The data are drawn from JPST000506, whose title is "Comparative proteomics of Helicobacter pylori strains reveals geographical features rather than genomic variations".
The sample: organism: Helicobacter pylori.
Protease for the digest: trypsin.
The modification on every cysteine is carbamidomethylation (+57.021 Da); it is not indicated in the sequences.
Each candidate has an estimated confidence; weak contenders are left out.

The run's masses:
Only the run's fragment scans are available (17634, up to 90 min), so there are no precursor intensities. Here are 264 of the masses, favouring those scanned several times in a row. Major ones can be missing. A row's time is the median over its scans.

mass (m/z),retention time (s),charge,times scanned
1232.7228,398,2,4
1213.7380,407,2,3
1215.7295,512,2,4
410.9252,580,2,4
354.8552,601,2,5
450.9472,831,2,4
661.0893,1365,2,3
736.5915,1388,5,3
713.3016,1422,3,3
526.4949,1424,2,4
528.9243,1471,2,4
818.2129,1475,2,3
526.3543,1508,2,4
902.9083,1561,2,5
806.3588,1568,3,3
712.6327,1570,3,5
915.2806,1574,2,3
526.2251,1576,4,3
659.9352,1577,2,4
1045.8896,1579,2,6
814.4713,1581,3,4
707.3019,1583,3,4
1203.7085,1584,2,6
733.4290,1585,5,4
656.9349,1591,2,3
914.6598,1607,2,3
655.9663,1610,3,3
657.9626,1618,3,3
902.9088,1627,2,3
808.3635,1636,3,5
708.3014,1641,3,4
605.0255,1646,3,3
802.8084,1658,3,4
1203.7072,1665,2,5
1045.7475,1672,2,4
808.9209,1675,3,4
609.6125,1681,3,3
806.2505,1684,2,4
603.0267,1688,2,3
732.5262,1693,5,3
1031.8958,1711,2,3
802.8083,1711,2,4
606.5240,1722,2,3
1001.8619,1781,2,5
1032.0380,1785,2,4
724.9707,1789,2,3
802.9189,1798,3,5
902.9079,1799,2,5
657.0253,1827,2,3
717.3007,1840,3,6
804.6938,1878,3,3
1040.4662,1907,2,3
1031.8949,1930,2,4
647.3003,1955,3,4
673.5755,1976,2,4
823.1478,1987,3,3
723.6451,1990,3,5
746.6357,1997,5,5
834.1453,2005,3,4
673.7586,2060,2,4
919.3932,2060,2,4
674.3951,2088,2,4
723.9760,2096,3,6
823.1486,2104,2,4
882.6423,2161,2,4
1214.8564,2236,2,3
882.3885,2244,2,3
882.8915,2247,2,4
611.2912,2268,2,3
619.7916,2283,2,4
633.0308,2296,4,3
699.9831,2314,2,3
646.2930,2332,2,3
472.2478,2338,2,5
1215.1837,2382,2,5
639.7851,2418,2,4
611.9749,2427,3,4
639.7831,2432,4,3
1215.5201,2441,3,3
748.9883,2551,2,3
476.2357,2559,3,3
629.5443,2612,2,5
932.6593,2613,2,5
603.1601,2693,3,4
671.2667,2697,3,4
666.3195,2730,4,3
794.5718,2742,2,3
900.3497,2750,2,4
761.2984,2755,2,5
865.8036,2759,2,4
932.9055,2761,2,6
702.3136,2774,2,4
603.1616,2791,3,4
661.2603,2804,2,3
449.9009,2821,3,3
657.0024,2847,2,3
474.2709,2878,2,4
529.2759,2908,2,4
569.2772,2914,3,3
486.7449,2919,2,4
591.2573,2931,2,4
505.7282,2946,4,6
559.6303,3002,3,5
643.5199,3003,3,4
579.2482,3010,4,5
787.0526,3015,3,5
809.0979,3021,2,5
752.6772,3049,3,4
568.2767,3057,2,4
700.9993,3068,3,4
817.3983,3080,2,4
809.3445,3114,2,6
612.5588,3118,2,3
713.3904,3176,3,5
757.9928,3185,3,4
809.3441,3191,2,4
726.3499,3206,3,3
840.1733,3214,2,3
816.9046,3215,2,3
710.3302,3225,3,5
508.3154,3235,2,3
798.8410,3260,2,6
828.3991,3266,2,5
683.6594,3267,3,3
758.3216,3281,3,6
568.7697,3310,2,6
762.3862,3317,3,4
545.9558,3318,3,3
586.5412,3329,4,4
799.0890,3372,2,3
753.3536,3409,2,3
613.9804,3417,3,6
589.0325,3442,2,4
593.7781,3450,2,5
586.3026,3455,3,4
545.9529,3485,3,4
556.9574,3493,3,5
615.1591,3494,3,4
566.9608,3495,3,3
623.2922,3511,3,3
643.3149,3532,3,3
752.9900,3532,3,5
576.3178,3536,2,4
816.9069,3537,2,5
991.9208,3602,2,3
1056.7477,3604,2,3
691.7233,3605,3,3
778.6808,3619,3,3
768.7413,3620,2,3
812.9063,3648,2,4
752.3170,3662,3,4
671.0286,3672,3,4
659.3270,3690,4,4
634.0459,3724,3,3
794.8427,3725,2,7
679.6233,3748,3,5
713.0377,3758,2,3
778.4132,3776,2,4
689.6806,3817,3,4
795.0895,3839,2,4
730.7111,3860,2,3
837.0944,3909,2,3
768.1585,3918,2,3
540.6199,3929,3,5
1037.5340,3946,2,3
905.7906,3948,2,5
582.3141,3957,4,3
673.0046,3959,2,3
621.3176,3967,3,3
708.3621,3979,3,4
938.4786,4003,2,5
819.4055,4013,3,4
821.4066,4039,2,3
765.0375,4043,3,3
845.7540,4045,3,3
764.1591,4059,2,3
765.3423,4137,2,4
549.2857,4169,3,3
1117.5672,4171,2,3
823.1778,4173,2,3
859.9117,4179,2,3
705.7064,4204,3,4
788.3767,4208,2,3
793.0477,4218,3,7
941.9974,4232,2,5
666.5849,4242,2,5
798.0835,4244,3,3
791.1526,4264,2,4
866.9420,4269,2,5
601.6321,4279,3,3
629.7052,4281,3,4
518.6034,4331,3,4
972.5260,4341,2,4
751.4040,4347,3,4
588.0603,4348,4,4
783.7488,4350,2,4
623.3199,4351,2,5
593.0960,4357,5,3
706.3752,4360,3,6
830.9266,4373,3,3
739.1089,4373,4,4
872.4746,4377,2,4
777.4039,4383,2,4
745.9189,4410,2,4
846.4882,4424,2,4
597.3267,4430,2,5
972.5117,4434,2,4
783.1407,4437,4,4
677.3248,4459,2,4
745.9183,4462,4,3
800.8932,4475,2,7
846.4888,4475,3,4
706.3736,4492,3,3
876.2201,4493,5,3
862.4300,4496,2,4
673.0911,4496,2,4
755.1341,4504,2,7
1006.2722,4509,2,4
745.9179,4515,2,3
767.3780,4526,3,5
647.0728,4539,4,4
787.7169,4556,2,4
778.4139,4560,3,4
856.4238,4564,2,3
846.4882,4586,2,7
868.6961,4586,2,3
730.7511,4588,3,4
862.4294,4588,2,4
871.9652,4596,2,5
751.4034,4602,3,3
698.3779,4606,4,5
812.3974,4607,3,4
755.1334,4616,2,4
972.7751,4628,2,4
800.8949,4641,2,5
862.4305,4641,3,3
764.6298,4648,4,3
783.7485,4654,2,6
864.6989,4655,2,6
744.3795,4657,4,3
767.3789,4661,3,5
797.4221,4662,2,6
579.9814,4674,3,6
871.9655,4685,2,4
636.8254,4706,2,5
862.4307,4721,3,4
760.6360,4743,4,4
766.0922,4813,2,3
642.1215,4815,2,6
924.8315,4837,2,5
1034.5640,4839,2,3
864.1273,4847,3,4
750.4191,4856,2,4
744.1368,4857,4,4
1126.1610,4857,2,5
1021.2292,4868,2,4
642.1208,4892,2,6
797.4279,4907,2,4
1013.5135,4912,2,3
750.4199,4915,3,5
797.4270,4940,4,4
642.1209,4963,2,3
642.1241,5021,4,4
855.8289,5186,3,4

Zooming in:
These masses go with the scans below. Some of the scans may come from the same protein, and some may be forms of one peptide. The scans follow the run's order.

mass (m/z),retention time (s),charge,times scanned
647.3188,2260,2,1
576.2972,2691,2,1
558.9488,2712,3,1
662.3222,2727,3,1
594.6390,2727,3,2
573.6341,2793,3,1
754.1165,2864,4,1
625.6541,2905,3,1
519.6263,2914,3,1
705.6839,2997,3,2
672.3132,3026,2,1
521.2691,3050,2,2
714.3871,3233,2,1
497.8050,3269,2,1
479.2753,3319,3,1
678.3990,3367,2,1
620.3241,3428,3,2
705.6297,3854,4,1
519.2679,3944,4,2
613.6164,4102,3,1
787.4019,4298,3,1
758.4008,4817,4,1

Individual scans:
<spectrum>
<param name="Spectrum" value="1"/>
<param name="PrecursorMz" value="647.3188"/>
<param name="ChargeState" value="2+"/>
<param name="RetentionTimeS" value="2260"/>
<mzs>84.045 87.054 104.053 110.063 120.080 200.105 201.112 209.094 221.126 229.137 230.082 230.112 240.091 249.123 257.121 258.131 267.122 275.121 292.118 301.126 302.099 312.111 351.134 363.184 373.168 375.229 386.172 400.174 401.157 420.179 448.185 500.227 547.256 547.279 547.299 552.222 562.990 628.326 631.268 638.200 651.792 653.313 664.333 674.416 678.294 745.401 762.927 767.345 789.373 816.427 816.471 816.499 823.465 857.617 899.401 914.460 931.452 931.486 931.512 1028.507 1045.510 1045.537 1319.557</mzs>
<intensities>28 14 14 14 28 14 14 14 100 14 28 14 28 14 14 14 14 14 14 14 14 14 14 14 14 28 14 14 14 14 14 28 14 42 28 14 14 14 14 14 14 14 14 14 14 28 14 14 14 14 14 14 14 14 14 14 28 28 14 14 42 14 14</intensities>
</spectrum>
Putative peptide: TFNDAVVGDEVK
Confidence in the match: fairly confident, 90%
From: Polyisoprenoid-binding protein (HK440_07125, A0A0J8GYW4)
Assigned peaks: 84.045 [imm. E-H2O], 120.080 [imm. F], 221.126 [a2], 249.123 [b2], 302.099 [int. GDE], 375.229 [y3], 448.185 [int. FNDA], 547.279 [y5], 628.326 [y6-H2O], 631.268 [b6-NH3], 745.401 [y7], 914.460 [y9-NH3], 931.486 [y9], 1028.507 [y10-NH3], 1045.510 [y10]

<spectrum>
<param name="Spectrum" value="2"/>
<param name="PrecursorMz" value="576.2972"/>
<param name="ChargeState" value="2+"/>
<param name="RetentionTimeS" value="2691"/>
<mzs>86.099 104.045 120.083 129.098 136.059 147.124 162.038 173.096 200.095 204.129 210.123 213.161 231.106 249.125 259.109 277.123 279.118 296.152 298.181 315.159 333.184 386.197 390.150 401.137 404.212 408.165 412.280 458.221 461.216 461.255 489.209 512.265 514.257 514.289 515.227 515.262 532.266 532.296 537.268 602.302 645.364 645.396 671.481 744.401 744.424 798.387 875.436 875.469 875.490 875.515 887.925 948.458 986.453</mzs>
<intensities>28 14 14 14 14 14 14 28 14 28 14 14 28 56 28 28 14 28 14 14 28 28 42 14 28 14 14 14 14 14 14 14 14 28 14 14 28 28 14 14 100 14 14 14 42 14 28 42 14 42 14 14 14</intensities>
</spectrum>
Putative peptide: EFMVLQAEGK
Confidence in the match: confident, 99%
From: Polyisoprenoid-binding protein (HK440_07125, A0A0J8GYW4)
Assigned peaks: 86.099 [imm. L/I], 120.083 [imm. F], 213.161 [int. VL], 249.125 [a2], 259.109 [b2-H2O], 277.123 [b2], 279.118 [int. FM], 333.184 [y3], 386.197 [y4-H2O], 390.150 [b3-H2O], 404.212 [y4], 408.165 [b3], 489.209 [b4-H2O], 514.257 [y5-H2O], 532.266 [y5], 602.302 [b5-H2O], 645.364 [y6], 744.424 [y7], 875.469 [y8], 948.458 [b8]

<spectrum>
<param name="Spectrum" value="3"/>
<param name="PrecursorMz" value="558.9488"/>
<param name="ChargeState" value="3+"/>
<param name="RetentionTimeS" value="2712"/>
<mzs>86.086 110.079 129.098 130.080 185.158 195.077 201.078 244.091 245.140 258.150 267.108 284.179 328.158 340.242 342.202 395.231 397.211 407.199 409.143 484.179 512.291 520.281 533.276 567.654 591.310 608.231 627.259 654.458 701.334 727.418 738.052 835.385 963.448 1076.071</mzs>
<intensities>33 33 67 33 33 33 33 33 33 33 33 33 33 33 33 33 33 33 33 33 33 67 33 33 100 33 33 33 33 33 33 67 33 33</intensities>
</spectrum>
Putative peptide: LVEAVAEQDEALMEK
Confidence in the match: fairly confident, 90%
From: Elongation factor G (fusA, P56002)
Assigned peaks: 258.150 [y2-H2O], 342.202 [b3], 395.231 [b4-H2O], 407.199 [y3], 520.281 [y4], 591.310 [y5], 835.385 [y7], 963.448 [y8]

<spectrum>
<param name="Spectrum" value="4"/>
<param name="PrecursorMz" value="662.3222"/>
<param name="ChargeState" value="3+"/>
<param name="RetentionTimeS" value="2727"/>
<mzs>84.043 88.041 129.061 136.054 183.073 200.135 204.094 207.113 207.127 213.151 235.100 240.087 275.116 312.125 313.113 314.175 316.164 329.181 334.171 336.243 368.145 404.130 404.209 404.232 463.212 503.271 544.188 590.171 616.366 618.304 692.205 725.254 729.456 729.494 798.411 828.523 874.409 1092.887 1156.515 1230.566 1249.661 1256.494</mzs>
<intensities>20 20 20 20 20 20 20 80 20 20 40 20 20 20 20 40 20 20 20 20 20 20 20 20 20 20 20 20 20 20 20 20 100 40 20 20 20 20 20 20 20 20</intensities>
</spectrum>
Putative peptide: AYVESGM(+15.99)CENVLIVGAEK
Confidence in the match: fairly confident, 90%
From: Beta-ketoacyl-[acyl-carrier-protein] synthase III (fabH, A0AAW9KNH3)
Assigned peaks: 84.043 [imm. E-H2O], 207.113 [a2], 316.164 [b3-H2O], 329.181 [y3-H2O], 334.171 [b3], 404.209 [y4], 463.212 [b4], 616.366 [y6], 729.456 [y7], 828.523 [y8], 1256.494 [b11]

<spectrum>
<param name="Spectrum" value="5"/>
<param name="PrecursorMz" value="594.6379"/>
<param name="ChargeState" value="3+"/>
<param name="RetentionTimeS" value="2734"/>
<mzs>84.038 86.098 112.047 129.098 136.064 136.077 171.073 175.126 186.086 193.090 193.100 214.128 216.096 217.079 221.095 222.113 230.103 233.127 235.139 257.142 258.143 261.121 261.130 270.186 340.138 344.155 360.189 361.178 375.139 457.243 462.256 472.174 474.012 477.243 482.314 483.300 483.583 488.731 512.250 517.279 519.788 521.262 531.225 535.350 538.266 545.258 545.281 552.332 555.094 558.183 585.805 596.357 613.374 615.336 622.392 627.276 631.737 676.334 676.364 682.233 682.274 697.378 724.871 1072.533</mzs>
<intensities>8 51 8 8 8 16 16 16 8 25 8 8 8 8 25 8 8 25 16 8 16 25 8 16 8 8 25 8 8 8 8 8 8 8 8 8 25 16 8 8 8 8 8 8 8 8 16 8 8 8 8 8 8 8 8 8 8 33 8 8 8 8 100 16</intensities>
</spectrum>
Putative peptide: GYIPYVIENTDRGER
Confidence in the match: confident, 99%
From: ATP-dependent Clp protease proteolytic subunit (clpP, P56156)
Assigned peaks: 86.098 [imm. L/I], 136.077 [imm. Y], 193.100 [a2], 221.095 [b2], 344.155 [y3-NH3], 361.178 [y3], 488.731 [y8²⁺], 517.279 [y4], 545.258 [y9²⁺], 585.805 [y10-H2O²⁺], 676.334 [y11²⁺], 724.871 [y12²⁺]

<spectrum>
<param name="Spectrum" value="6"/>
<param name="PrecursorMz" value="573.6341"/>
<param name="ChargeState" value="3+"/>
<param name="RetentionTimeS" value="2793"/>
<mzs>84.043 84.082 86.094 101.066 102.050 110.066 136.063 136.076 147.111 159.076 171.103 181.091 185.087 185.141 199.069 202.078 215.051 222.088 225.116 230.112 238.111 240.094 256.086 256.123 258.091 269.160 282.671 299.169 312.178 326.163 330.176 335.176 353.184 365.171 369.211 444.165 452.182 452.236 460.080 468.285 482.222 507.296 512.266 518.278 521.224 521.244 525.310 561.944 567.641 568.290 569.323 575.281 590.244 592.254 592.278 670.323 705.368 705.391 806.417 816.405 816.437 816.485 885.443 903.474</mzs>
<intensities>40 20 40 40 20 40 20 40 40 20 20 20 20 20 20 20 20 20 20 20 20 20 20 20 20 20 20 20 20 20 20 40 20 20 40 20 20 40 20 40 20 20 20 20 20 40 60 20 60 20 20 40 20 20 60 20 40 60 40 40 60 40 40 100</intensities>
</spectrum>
Putative peptide: IPSAVGYQPTLAGEMGK
Confidence in the match: confident, 99%
From: ATP synthase subunit beta (atpD, P55988)
Assigned peaks: 84.082 [imm. K-NH3], 86.094 [imm. L/I], 136.076 [imm. Y], 147.111 [y1], 159.076 [int. SA], 335.176 [y3], 353.184 [y7²⁺], 369.211 [b4], 452.236 [y9²⁺], 468.285 [b5], 507.296 [b6-H2O], 521.244 [y5], 525.310 [b6], 567.641 [p-H2O³⁺], 592.278 [y6], 705.368 [y7], 806.417 [y8], 816.437 [b8], 885.443 [y9-H2O], 903.474 [y9]

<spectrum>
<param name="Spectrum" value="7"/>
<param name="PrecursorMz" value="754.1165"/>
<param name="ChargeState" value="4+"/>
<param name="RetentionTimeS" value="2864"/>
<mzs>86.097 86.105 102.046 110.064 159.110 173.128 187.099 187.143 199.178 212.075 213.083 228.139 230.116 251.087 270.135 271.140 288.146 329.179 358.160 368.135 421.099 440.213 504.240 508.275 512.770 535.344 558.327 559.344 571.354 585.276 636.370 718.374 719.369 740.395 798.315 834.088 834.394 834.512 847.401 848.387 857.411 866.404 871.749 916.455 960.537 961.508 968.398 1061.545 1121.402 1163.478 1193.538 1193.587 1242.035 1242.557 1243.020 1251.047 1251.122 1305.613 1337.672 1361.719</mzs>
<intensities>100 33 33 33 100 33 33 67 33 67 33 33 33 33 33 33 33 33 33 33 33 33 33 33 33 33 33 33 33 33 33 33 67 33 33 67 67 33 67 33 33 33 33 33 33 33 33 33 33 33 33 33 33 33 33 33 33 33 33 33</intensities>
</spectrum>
Putative peptide: SVTLINNENNERYEFETIECTRGPK
Confidence in the match: fairly confident, 90%
From: a variant or close relative of Citrate synthase (gltA, Q9ZN37)
Assigned peaks: 86.097 [imm. L/I], 159.110 [a2], 558.327 [y5], 718.374 [y6], 847.401 [y7], 871.749 [y21³⁺], 1061.545 [y9], 1193.538 [y19²⁺], 1242.035 [y20-NH3²⁺], 1337.672 [y11]

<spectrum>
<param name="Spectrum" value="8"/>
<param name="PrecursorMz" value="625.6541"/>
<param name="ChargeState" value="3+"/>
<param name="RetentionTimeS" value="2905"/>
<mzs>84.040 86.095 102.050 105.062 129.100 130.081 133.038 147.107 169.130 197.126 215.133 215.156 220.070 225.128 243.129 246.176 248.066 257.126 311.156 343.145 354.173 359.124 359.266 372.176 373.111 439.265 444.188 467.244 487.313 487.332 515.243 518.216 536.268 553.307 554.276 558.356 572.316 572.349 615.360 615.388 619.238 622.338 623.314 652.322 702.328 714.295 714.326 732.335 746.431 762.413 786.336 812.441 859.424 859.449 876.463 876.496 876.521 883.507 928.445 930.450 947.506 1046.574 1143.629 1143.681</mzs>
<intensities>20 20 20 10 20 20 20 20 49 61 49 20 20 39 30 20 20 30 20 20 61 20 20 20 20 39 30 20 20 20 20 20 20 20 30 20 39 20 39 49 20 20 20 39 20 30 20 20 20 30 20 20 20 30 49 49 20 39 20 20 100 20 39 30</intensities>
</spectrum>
Putative peptide: EIELSCPVANM(+15.99)GAQLVK
Confidence in the match: confident, 99%
From: Chaperonin GroEL (groEL, P42383)
Assigned peaks: 86.095 [imm. L/I], 246.176 [y2], 257.126 [int. GAQ], 354.173 [b3-H2O], 359.266 [y3], 372.176 [b3], 467.244 [b4-H2O], 487.332 [y4], 554.276 [b5-H2O], 558.356 [y5], 572.316 [y11²⁺], 615.388 [y6], 652.322 [y12²⁺], 714.326 [b6-H2O], 732.335 [b6], 762.413 [y7], 859.424 [y8-NH3], 876.463 [y8], 883.507 [y9-CH4SO], 928.445 [b8], 947.506 [y9], 1046.574 [y10], 1143.629 [y11]

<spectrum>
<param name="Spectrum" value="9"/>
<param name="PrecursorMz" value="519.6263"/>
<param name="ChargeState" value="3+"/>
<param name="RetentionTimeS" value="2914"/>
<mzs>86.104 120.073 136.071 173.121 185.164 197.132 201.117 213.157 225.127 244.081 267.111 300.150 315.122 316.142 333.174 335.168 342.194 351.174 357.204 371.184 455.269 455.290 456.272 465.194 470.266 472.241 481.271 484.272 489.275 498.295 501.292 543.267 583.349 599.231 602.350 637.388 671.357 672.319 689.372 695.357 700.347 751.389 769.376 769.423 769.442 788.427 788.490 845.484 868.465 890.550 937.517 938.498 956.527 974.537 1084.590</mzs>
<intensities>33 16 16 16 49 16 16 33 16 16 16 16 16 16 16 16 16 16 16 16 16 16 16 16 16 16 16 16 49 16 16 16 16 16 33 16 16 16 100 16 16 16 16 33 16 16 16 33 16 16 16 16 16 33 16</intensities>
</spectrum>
Putative peptide: LVELQEGVSLDQVK
Confidence in the match: confident, 99%
From: Succinyl-CoA:3-ketoacid coenzyme A transferase subunit B (scoB, P56007)
Assigned peaks: 185.164 [a2], 213.157 [b2], 455.290 [b4], 470.266 [int. VELQ], 472.241 [y4-NH3], 489.275 [y4], 543.267 [y10-NH3²⁺], 583.349 [b5], 602.350 [y5], 689.372 [y6], 695.357 [b6-NH3], 751.389 [b7-H2O], 769.423 [b7], 845.484 [y8], 868.465 [b8], 937.517 [b9-H2O], 938.498 [b9-NH3], 956.527 [y9-H2O], 974.537 [y9], 1084.590 [y10-H2O]

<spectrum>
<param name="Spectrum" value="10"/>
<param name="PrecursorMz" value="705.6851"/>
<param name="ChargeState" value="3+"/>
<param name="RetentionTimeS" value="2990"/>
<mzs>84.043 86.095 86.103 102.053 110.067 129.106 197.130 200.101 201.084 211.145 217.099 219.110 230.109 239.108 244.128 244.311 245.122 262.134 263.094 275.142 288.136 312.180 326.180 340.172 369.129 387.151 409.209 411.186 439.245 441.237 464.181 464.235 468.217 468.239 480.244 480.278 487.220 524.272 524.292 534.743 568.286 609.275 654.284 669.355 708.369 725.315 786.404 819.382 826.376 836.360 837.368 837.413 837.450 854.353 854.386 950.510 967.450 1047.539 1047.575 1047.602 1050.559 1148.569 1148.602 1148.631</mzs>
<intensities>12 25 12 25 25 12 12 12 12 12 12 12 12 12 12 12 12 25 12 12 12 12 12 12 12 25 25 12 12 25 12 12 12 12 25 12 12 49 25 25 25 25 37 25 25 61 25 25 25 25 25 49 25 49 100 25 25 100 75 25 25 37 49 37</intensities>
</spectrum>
Putative peptide: HTTQGEAEITPLEVEAFDK
Confidence in the match: confident, 99%
From: a variant or close relative of Citrate synthase (gltA, Q9ZN37)
Assigned peaks: 84.043 [imm. E-H2O], 86.095 [imm. L/I], 244.128 [y2-H2O], 387.151 [int. GEAE], 409.209 [y3], 441.237 [int. EITP], 468.217 [b4], 480.244 [y4], 524.272 [y9²⁺], 534.743 [b10²⁺], 654.284 [b6], 708.369 [y6], 725.315 [b7], 819.382 [y7-H2O], 836.360 [b8-H2O], 837.368 [b8-H2O M+1], 837.413 [y7], 854.353 [b8], 967.450 [b9], 1047.539 [y9], 1148.569 [y10]

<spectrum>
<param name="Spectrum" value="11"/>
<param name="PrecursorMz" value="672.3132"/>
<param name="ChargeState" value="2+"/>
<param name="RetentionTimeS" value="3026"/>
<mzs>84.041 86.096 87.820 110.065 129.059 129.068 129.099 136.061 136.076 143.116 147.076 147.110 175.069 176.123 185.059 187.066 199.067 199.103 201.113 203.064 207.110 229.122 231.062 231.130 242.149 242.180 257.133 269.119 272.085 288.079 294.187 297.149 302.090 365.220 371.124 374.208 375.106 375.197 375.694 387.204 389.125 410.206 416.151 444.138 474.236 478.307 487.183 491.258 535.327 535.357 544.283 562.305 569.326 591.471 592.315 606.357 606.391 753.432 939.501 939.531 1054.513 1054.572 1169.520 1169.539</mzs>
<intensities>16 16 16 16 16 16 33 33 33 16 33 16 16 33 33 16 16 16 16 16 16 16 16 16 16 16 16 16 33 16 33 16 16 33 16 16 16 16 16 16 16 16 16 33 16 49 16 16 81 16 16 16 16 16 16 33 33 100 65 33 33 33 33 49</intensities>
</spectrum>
Putative peptide: SSDDGEFAGLAFK
Confidence in the match: confident, 99%
From: Elongation factor G (fusA, P56002)
Assigned peaks: 86.096 [imm. L/I], 147.076 [a2], 175.069 [b2], 242.149 [int. AGL], 272.085 [b3-H2O], 294.187 [y2], 365.220 [y3], 444.138 [b5-H2O], 478.307 [y4], 535.327 [y5], 606.357 [y6], 753.432 [y7], 939.501 [y9], 1054.513 [y10], 1169.539 [y11]

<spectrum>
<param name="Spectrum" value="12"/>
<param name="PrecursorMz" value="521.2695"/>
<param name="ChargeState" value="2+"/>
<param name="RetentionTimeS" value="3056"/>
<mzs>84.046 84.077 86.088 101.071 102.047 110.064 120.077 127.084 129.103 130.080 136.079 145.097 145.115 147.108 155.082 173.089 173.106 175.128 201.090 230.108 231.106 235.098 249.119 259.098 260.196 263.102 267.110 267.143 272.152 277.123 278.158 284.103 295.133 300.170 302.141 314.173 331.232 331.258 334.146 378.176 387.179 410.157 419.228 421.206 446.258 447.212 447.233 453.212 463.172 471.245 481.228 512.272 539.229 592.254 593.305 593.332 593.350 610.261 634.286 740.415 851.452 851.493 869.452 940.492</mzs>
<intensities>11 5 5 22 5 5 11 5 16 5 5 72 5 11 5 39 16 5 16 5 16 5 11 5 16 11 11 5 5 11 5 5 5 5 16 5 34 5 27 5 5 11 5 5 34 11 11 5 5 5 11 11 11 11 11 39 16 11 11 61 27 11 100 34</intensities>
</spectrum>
Putative peptide: TAEFFDALK
Confidence in the match: confident, 99%
From: Polyisoprenoid-binding protein (HK440_07125, A0A0J8GYW4)
Assigned peaks: 129.103 [y1-H2O], 145.097 [a2], 155.082 [b2-H2O], 173.089 [b2], 260.196 [y2], 331.232 [y3], 446.258 [y4], 593.332 [y5], 869.452 [y7], 940.492 [y8]

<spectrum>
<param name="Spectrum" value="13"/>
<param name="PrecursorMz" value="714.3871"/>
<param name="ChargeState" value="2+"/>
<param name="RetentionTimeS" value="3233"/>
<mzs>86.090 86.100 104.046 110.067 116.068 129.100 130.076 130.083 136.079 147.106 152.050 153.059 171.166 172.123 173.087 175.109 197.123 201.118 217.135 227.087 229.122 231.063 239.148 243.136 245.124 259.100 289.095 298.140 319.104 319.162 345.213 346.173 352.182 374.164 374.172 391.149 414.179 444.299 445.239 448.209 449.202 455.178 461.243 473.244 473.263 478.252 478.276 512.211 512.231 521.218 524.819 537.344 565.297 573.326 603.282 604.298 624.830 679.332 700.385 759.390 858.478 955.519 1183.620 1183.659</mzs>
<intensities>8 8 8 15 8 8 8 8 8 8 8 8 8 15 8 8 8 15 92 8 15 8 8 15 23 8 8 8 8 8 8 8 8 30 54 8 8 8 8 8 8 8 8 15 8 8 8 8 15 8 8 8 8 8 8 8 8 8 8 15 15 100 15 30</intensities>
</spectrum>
Putative peptide: MIEVPVGEEVLGR
Confidence in the match: confident, 99%
From: ATP synthase subunit beta (atpD, P55988)
Assigned peaks: 217.135 [a2], 346.173 [a3], 374.172 [b3], 444.299 [y4], 473.244 [b4], 512.231 [int. PVGEE], 573.326 [y5], 759.390 [y7], 858.478 [y8], 955.519 [y9], 1183.620 [y11]

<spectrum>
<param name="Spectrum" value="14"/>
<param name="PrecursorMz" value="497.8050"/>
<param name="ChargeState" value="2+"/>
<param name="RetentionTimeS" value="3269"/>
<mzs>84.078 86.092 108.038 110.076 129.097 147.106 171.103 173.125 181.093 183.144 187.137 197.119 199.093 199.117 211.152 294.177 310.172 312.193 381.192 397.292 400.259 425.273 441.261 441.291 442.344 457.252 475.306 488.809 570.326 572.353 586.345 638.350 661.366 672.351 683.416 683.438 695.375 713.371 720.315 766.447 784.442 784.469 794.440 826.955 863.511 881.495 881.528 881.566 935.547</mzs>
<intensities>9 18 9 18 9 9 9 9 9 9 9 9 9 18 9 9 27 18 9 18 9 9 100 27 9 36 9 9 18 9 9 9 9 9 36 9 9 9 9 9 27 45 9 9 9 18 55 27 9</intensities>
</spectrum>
Putative peptide: IPTLIFYK
Confidence in the match: confident, 99%
From: DUF953 domain-containing protein (C2R72_00835, A0A2T6Q139)
Assigned peaks: 294.177 [b3-H2O], 310.172 [y2], 312.193 [b3], 425.273 [b4], 441.261 [y7²⁺], 457.252 [y3], 570.326 [y4], 683.416 [y5], 766.447 [y6-H2O], 784.469 [y6], 863.511 [y7-H2O], 881.528 [y7]

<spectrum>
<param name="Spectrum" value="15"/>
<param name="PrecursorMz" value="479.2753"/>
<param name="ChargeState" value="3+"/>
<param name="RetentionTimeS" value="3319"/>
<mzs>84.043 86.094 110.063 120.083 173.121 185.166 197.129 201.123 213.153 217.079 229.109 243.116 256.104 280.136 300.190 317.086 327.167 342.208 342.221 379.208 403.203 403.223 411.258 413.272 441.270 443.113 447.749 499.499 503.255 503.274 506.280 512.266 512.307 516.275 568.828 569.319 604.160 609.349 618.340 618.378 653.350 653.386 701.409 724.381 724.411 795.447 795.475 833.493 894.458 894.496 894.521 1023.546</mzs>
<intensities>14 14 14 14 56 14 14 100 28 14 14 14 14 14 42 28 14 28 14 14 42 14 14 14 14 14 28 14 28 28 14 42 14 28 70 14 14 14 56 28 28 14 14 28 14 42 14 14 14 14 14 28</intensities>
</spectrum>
Putative peptide: SLVLEVAAHLGGNR
Confidence in the match: confident, 99%
From: ATP synthase subunit beta (atpD, P55988)
Assigned peaks: 84.043 [imm. E-H2O], 86.094 [imm. L/I], 201.123 [b2], 300.190 [b3], 379.208 [int. VAAH], 403.203 [y4], 413.272 [b4], 441.270 [int. VLEV], 447.749 [y9²⁺], 503.274 [y10-H2O²⁺], 512.266 [y10²⁺], 609.349 [y12-H2O²⁺], 618.340 [y12²⁺], 653.350 [y6], 724.381 [y7], 894.496 [y9], 1023.546 [y10]

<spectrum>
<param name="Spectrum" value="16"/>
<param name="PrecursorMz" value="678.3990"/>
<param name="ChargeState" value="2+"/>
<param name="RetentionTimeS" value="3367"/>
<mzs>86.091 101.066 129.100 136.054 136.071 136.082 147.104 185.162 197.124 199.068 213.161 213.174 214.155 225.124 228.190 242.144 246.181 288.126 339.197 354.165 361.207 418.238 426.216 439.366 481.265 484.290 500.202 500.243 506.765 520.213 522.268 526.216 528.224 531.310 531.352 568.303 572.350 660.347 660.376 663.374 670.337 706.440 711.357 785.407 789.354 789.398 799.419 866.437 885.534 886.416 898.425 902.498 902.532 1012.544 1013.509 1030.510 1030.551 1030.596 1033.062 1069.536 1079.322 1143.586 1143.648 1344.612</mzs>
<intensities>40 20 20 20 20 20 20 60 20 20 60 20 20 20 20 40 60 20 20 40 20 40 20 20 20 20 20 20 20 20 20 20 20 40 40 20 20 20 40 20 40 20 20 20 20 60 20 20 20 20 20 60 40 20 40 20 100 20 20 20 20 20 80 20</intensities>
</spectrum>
Putative peptide: VLLQLEEIGDVK
Confidence in the match: tentative, 50%
Runners-up: VLIQLEEIGDVK, tentative, 50%
These differ only by I and L, which have the same mass.
From: Citrate synthase (gltA, Q9ZN37)
Assigned peaks (top candidate): 185.162 [a2], 213.161 [b2], 246.181 [y2], 361.207 [y3], 418.238 [y4], 506.765 [y9-H2O²⁺], 531.310 [y5], 660.347 [y6], 789.398 [y7], 902.498 [y8], 1012.544 [y9-H2O], 1013.509 [y9-NH3], 1030.551 [y9], 1143.648 [y10]

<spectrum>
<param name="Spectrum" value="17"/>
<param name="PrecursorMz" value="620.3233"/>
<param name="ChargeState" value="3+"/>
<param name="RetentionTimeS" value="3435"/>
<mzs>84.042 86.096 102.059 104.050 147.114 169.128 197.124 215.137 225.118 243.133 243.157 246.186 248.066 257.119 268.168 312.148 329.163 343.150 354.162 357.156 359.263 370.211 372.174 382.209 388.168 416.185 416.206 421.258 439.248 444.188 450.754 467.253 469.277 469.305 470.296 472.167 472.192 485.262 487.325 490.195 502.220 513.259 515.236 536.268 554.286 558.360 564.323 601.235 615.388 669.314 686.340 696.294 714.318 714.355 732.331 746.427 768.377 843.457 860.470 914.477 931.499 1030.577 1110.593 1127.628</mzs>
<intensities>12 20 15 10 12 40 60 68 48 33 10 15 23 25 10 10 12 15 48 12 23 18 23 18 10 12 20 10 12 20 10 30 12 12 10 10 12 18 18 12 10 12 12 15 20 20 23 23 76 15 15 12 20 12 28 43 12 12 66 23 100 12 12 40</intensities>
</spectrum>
Relative to scan 8, this peptide measures about 15.99 Da lighter. Recurring here: scan 8's b3, b6, y3, y4, y5 and y6. Shifted by that mass: that scan's y7 to 746.427, y8 to 860.470, y9 to 931.499, y10 to 1030.577, y11 to 1127.628.
Putative peptide: EIELSCPVANMGAQLVK
Confidence in the match: confident, 99%
From: Chaperonin GroEL (groEL, P42383)
Assigned peaks: 86.096 [imm. L/I], 104.050 [imm. M], 147.114 [y1], 215.137 [a2], 243.133 [b2], 246.186 [y2], 268.168 [int. PVA], 354.162 [b3-H2O], 359.263 [y3], 370.211 [int. GAQL], 372.174 [b3], 382.209 [int. PVAN], 388.168 [int. MGAQ], 467.253 [b4-H2O], 470.296 [y4-NH3], 485.262 [b4], 487.325 [y4], 490.195 [int. ELSC], 554.286 [b5-H2O], 558.360 [y5], 564.323 [y11²⁺], 615.388 [y6], 714.318 [b6-H2O], 732.331 [b6], 746.427 [y7], 860.470 [y8], 914.477 [y9-NH3], 931.499 [y9], 1030.577 [y10], 1110.593 [y11-NH3], 1127.628 [y11]

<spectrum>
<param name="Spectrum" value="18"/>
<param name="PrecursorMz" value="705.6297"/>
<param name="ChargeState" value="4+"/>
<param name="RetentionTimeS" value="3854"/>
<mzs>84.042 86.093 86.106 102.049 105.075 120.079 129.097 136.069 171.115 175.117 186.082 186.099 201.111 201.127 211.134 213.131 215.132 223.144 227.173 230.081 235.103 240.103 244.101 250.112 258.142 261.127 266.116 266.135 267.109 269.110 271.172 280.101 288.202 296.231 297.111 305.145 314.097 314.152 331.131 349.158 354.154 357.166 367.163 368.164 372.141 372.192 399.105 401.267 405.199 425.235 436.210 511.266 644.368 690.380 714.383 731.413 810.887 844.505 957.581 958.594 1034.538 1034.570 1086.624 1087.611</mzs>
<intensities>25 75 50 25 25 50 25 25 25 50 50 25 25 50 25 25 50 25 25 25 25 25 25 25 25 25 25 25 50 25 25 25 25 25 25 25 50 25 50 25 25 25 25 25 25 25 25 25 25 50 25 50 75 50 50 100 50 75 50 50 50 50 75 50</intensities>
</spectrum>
Putative peptide: IM(+15.99)IHQPLGGAQGQASDIEIISNEILR
Confidence in the match: fairly confident, 90%
From: ATP-dependent Clp protease proteolytic subunit (clpP, P56156)
Assigned peaks: 175.117 [y1], 261.127 [b2], 271.172 [y2-NH3], 288.202 [y2], 425.235 [b7²⁺], 511.266 [b4], 644.368 [y5], 714.383 [y6-NH3], 731.413 [y6], 810.887 [b16²⁺], 844.505 [y7], 957.581 [y8], 1034.538 [b10], 1086.624 [y9]

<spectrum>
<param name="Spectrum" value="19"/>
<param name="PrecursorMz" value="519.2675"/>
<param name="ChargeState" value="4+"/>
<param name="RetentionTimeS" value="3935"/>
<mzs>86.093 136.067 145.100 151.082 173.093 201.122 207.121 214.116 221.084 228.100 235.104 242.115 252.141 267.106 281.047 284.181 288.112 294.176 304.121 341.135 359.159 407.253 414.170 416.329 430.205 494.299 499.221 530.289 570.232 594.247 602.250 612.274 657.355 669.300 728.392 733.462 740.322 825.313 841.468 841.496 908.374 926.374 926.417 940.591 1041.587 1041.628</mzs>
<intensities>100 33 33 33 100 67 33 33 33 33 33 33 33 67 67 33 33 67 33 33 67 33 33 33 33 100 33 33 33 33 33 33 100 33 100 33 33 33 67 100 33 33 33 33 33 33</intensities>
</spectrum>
Putative peptide: TADAAGDGTTTATVLAYSIFK
Confidence in the match: fairly confident, 90%
From: Chaperonin GroEL (groEL, P42383)
Assigned peaks: 145.100 [a2], 173.093 [b2], 288.112 [b3], 294.176 [y2], 359.159 [b4], 494.299 [y4], 602.250 [b7], 657.355 [y5], 728.392 [y6], 841.468 [y7], 1041.587 [y9]

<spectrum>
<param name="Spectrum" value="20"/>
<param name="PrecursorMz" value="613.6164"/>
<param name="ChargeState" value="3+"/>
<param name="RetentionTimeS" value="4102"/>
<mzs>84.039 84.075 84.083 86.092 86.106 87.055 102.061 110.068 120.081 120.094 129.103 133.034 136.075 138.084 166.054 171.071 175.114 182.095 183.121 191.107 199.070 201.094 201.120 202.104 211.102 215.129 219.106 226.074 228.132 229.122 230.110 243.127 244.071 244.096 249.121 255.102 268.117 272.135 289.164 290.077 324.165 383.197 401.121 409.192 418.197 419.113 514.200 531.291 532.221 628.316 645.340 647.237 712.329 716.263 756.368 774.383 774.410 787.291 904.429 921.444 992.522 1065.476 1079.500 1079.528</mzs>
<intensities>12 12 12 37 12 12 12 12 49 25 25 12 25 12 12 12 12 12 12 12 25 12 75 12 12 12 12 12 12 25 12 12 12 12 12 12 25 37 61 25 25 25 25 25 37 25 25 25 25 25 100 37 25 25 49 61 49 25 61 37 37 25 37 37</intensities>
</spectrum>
Putative peptide: DLCEEISAFENLENR
Confidence in the match: confident, 99%
From: a variant or close relative of Adenylosuccinate synthetase (purA, P56137)
Assigned peaks: 87.055 [imm. N], 120.081 [imm. F], 201.094 [y3-NH3²⁺], 201.120 [a2], 229.122 [b2], 244.096 [int. EN], 272.135 [y2-NH3], 289.164 [y2], 418.197 [y3], 531.291 [y4], 628.316 [y5-NH3], 645.340 [y5], 647.237 [b5], 756.368 [y6-H2O], 774.383 [y6], 904.429 [y7-NH3], 921.444 [y7], 1065.476 [b9], 1079.500 [y9]

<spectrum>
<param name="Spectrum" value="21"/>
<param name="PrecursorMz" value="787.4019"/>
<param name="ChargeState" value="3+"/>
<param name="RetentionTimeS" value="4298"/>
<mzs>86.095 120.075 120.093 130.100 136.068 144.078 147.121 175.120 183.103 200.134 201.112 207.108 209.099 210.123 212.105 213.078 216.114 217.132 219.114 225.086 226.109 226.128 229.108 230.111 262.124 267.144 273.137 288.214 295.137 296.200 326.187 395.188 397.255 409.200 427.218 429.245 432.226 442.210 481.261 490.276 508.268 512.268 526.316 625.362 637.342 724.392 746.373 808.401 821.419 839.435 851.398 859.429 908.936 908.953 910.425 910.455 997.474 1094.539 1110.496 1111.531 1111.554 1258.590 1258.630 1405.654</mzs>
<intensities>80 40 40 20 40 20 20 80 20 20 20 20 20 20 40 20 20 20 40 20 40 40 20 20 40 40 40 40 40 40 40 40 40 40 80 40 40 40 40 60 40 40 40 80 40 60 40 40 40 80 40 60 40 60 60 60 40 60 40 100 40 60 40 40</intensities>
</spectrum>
Putative peptide: ETITVVPGASFFNSADSFAMIR
Confidence in the match: confident, 99%
From: Succinyl-CoA:3-ketoacid coenzyme A transferase subunit B (scoB, P56007)
Assigned peaks: 86.095 [imm. L/I], 175.120 [y1], 210.123 [y3²⁺], 427.218 [b4-H2O], 490.276 [y4], 625.362 [b6-H2O], 637.342 [y5], 724.392 [y6], 908.936 [y17²⁺], 910.455 [y8], 997.474 [y9], 1111.531 [y10], 1258.590 [y11], 1405.654 [y12]

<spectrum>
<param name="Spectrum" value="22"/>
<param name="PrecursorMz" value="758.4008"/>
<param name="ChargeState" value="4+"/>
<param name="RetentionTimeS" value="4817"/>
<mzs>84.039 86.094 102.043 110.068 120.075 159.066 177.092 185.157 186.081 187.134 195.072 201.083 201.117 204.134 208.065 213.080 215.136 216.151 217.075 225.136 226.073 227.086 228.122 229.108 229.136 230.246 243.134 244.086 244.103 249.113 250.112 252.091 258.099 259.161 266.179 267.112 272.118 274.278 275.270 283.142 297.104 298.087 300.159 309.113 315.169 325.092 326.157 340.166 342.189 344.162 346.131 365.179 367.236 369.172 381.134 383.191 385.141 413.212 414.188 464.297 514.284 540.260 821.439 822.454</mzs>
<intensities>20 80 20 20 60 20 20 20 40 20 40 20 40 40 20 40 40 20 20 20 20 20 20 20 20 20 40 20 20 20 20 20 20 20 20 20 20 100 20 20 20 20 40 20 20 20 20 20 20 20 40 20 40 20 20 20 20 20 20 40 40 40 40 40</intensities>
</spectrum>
Putative peptide: DIAVLTGGQVISEELGLSLENAEVEFLGK
Confidence in the match: tentative, 60%
Runners-up: another sequence or form, tentative, 40%
From: a variant or close relative of Chaperonin GroEL (groEL, P42383), if the peptide is right
Assigned peaks: 86.094 [imm. L/I], 204.134 [y2], 300.159 [b3], 821.439 [y7]

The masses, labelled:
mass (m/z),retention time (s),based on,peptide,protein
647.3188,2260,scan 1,TFNDAVVGDEVK,Polyisoprenoid-binding protein (A0A0J8GYW4)
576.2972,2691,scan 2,EFMVLQAEGK,Polyisoprenoid-binding protein (A0A0J8GYW4)
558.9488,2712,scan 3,LVEAVAEQDEALMEK,fusA
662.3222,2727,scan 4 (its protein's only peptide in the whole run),AYVESGM(+15.99)CENVLIVGAEK,fabH (rests on one peptide)
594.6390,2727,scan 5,GYIPYVIENTDRGER,clpP
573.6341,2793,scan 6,IPSAVGYQPTLAGEMGK,atpD
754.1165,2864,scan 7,SVTLINNENNERYEFETIECTRGPK,a variant or close relative of gltA
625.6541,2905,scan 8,EIELSCPVANM(+15.99)GAQLVK,groEL
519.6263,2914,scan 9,LVELQEGVSLDQVK,scoB
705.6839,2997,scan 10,HTTQGEAEITPLEVEAFDK,a variant or close relative of gltA
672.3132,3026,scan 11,SSDDGEFAGLAFK,fusA
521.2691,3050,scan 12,TAEFFDALK,Polyisoprenoid-binding protein (A0A0J8GYW4)
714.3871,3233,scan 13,MIEVPVGEEVLGR,atpD
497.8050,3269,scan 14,IPTLIFYK,DUF953 domain-containing protein (A0A2T6Q139)
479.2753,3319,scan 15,SLVLEVAAHLGGNR,atpD
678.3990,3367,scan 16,VLLQLEEIGDVK (I or L uncertain),gltA
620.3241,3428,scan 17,EIELSCPVANMGAQLVK,groEL
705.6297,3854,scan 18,IM(+15.99)IHQPLGGAQGQASDIEIISNEILR,clpP
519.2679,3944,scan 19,TADAAGDGTTTATVLAYSIFK,groEL
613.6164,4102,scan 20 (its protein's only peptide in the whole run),DLCEEISAFENLENR,a variant or close relative of purA (rests on one peptide)
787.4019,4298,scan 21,ETITVVPGASFFNSADSFAMIR,scoB
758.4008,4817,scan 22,DIAVLTGGQVISEELGLSLENAEVEFLGK (uncertain),"a variant or close relative of groEL, if the peptide is right"

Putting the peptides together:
- Scans 1, 2 and 12: 3 peptides of Polyisoprenoid-binding protein (HK440_07125, A0A0J8GYW4). These scans cover residues 86-94, 141-150 and 161-172 of its 182 residues.
- Scans 3 and 11: 2 peptides of Elongation factor G (fusA, P56002). These scans cover residues 215-229 and 303-315 of its 692 residues.
- Scans 5 and 18: 2 peptides of ATP-dependent Clp protease proteolytic subunit (clpP, P56156). These scans cover residues 3-17 and 121-146 of its 196 residues.
- Scans 6, 13 and 15: 3 peptides of ATP synthase subunit beta (atpD, P55988). These scans cover residues 43-56, 80-92 and 268-284 of its 469 residues.
- Scans 7, 10 and 16: 3 peptides of Citrate synthase (gltA, Q9ZN37) or of its close relatives.
- Scans 8, 17 and 19: 2 peptides of Chaperonin GroEL (groEL, P42383). These scans cover residues 58-74 and 80-100 of its 546 residues. Scan 22 may belong here too.
- Scans 9 and 21: 2 peptides of Succinyl-CoA:3-ketoacid coenzyme A transferase subunit B (scoB, P56007). These scans cover residues 68-89 and 183-196 of its 207 residues.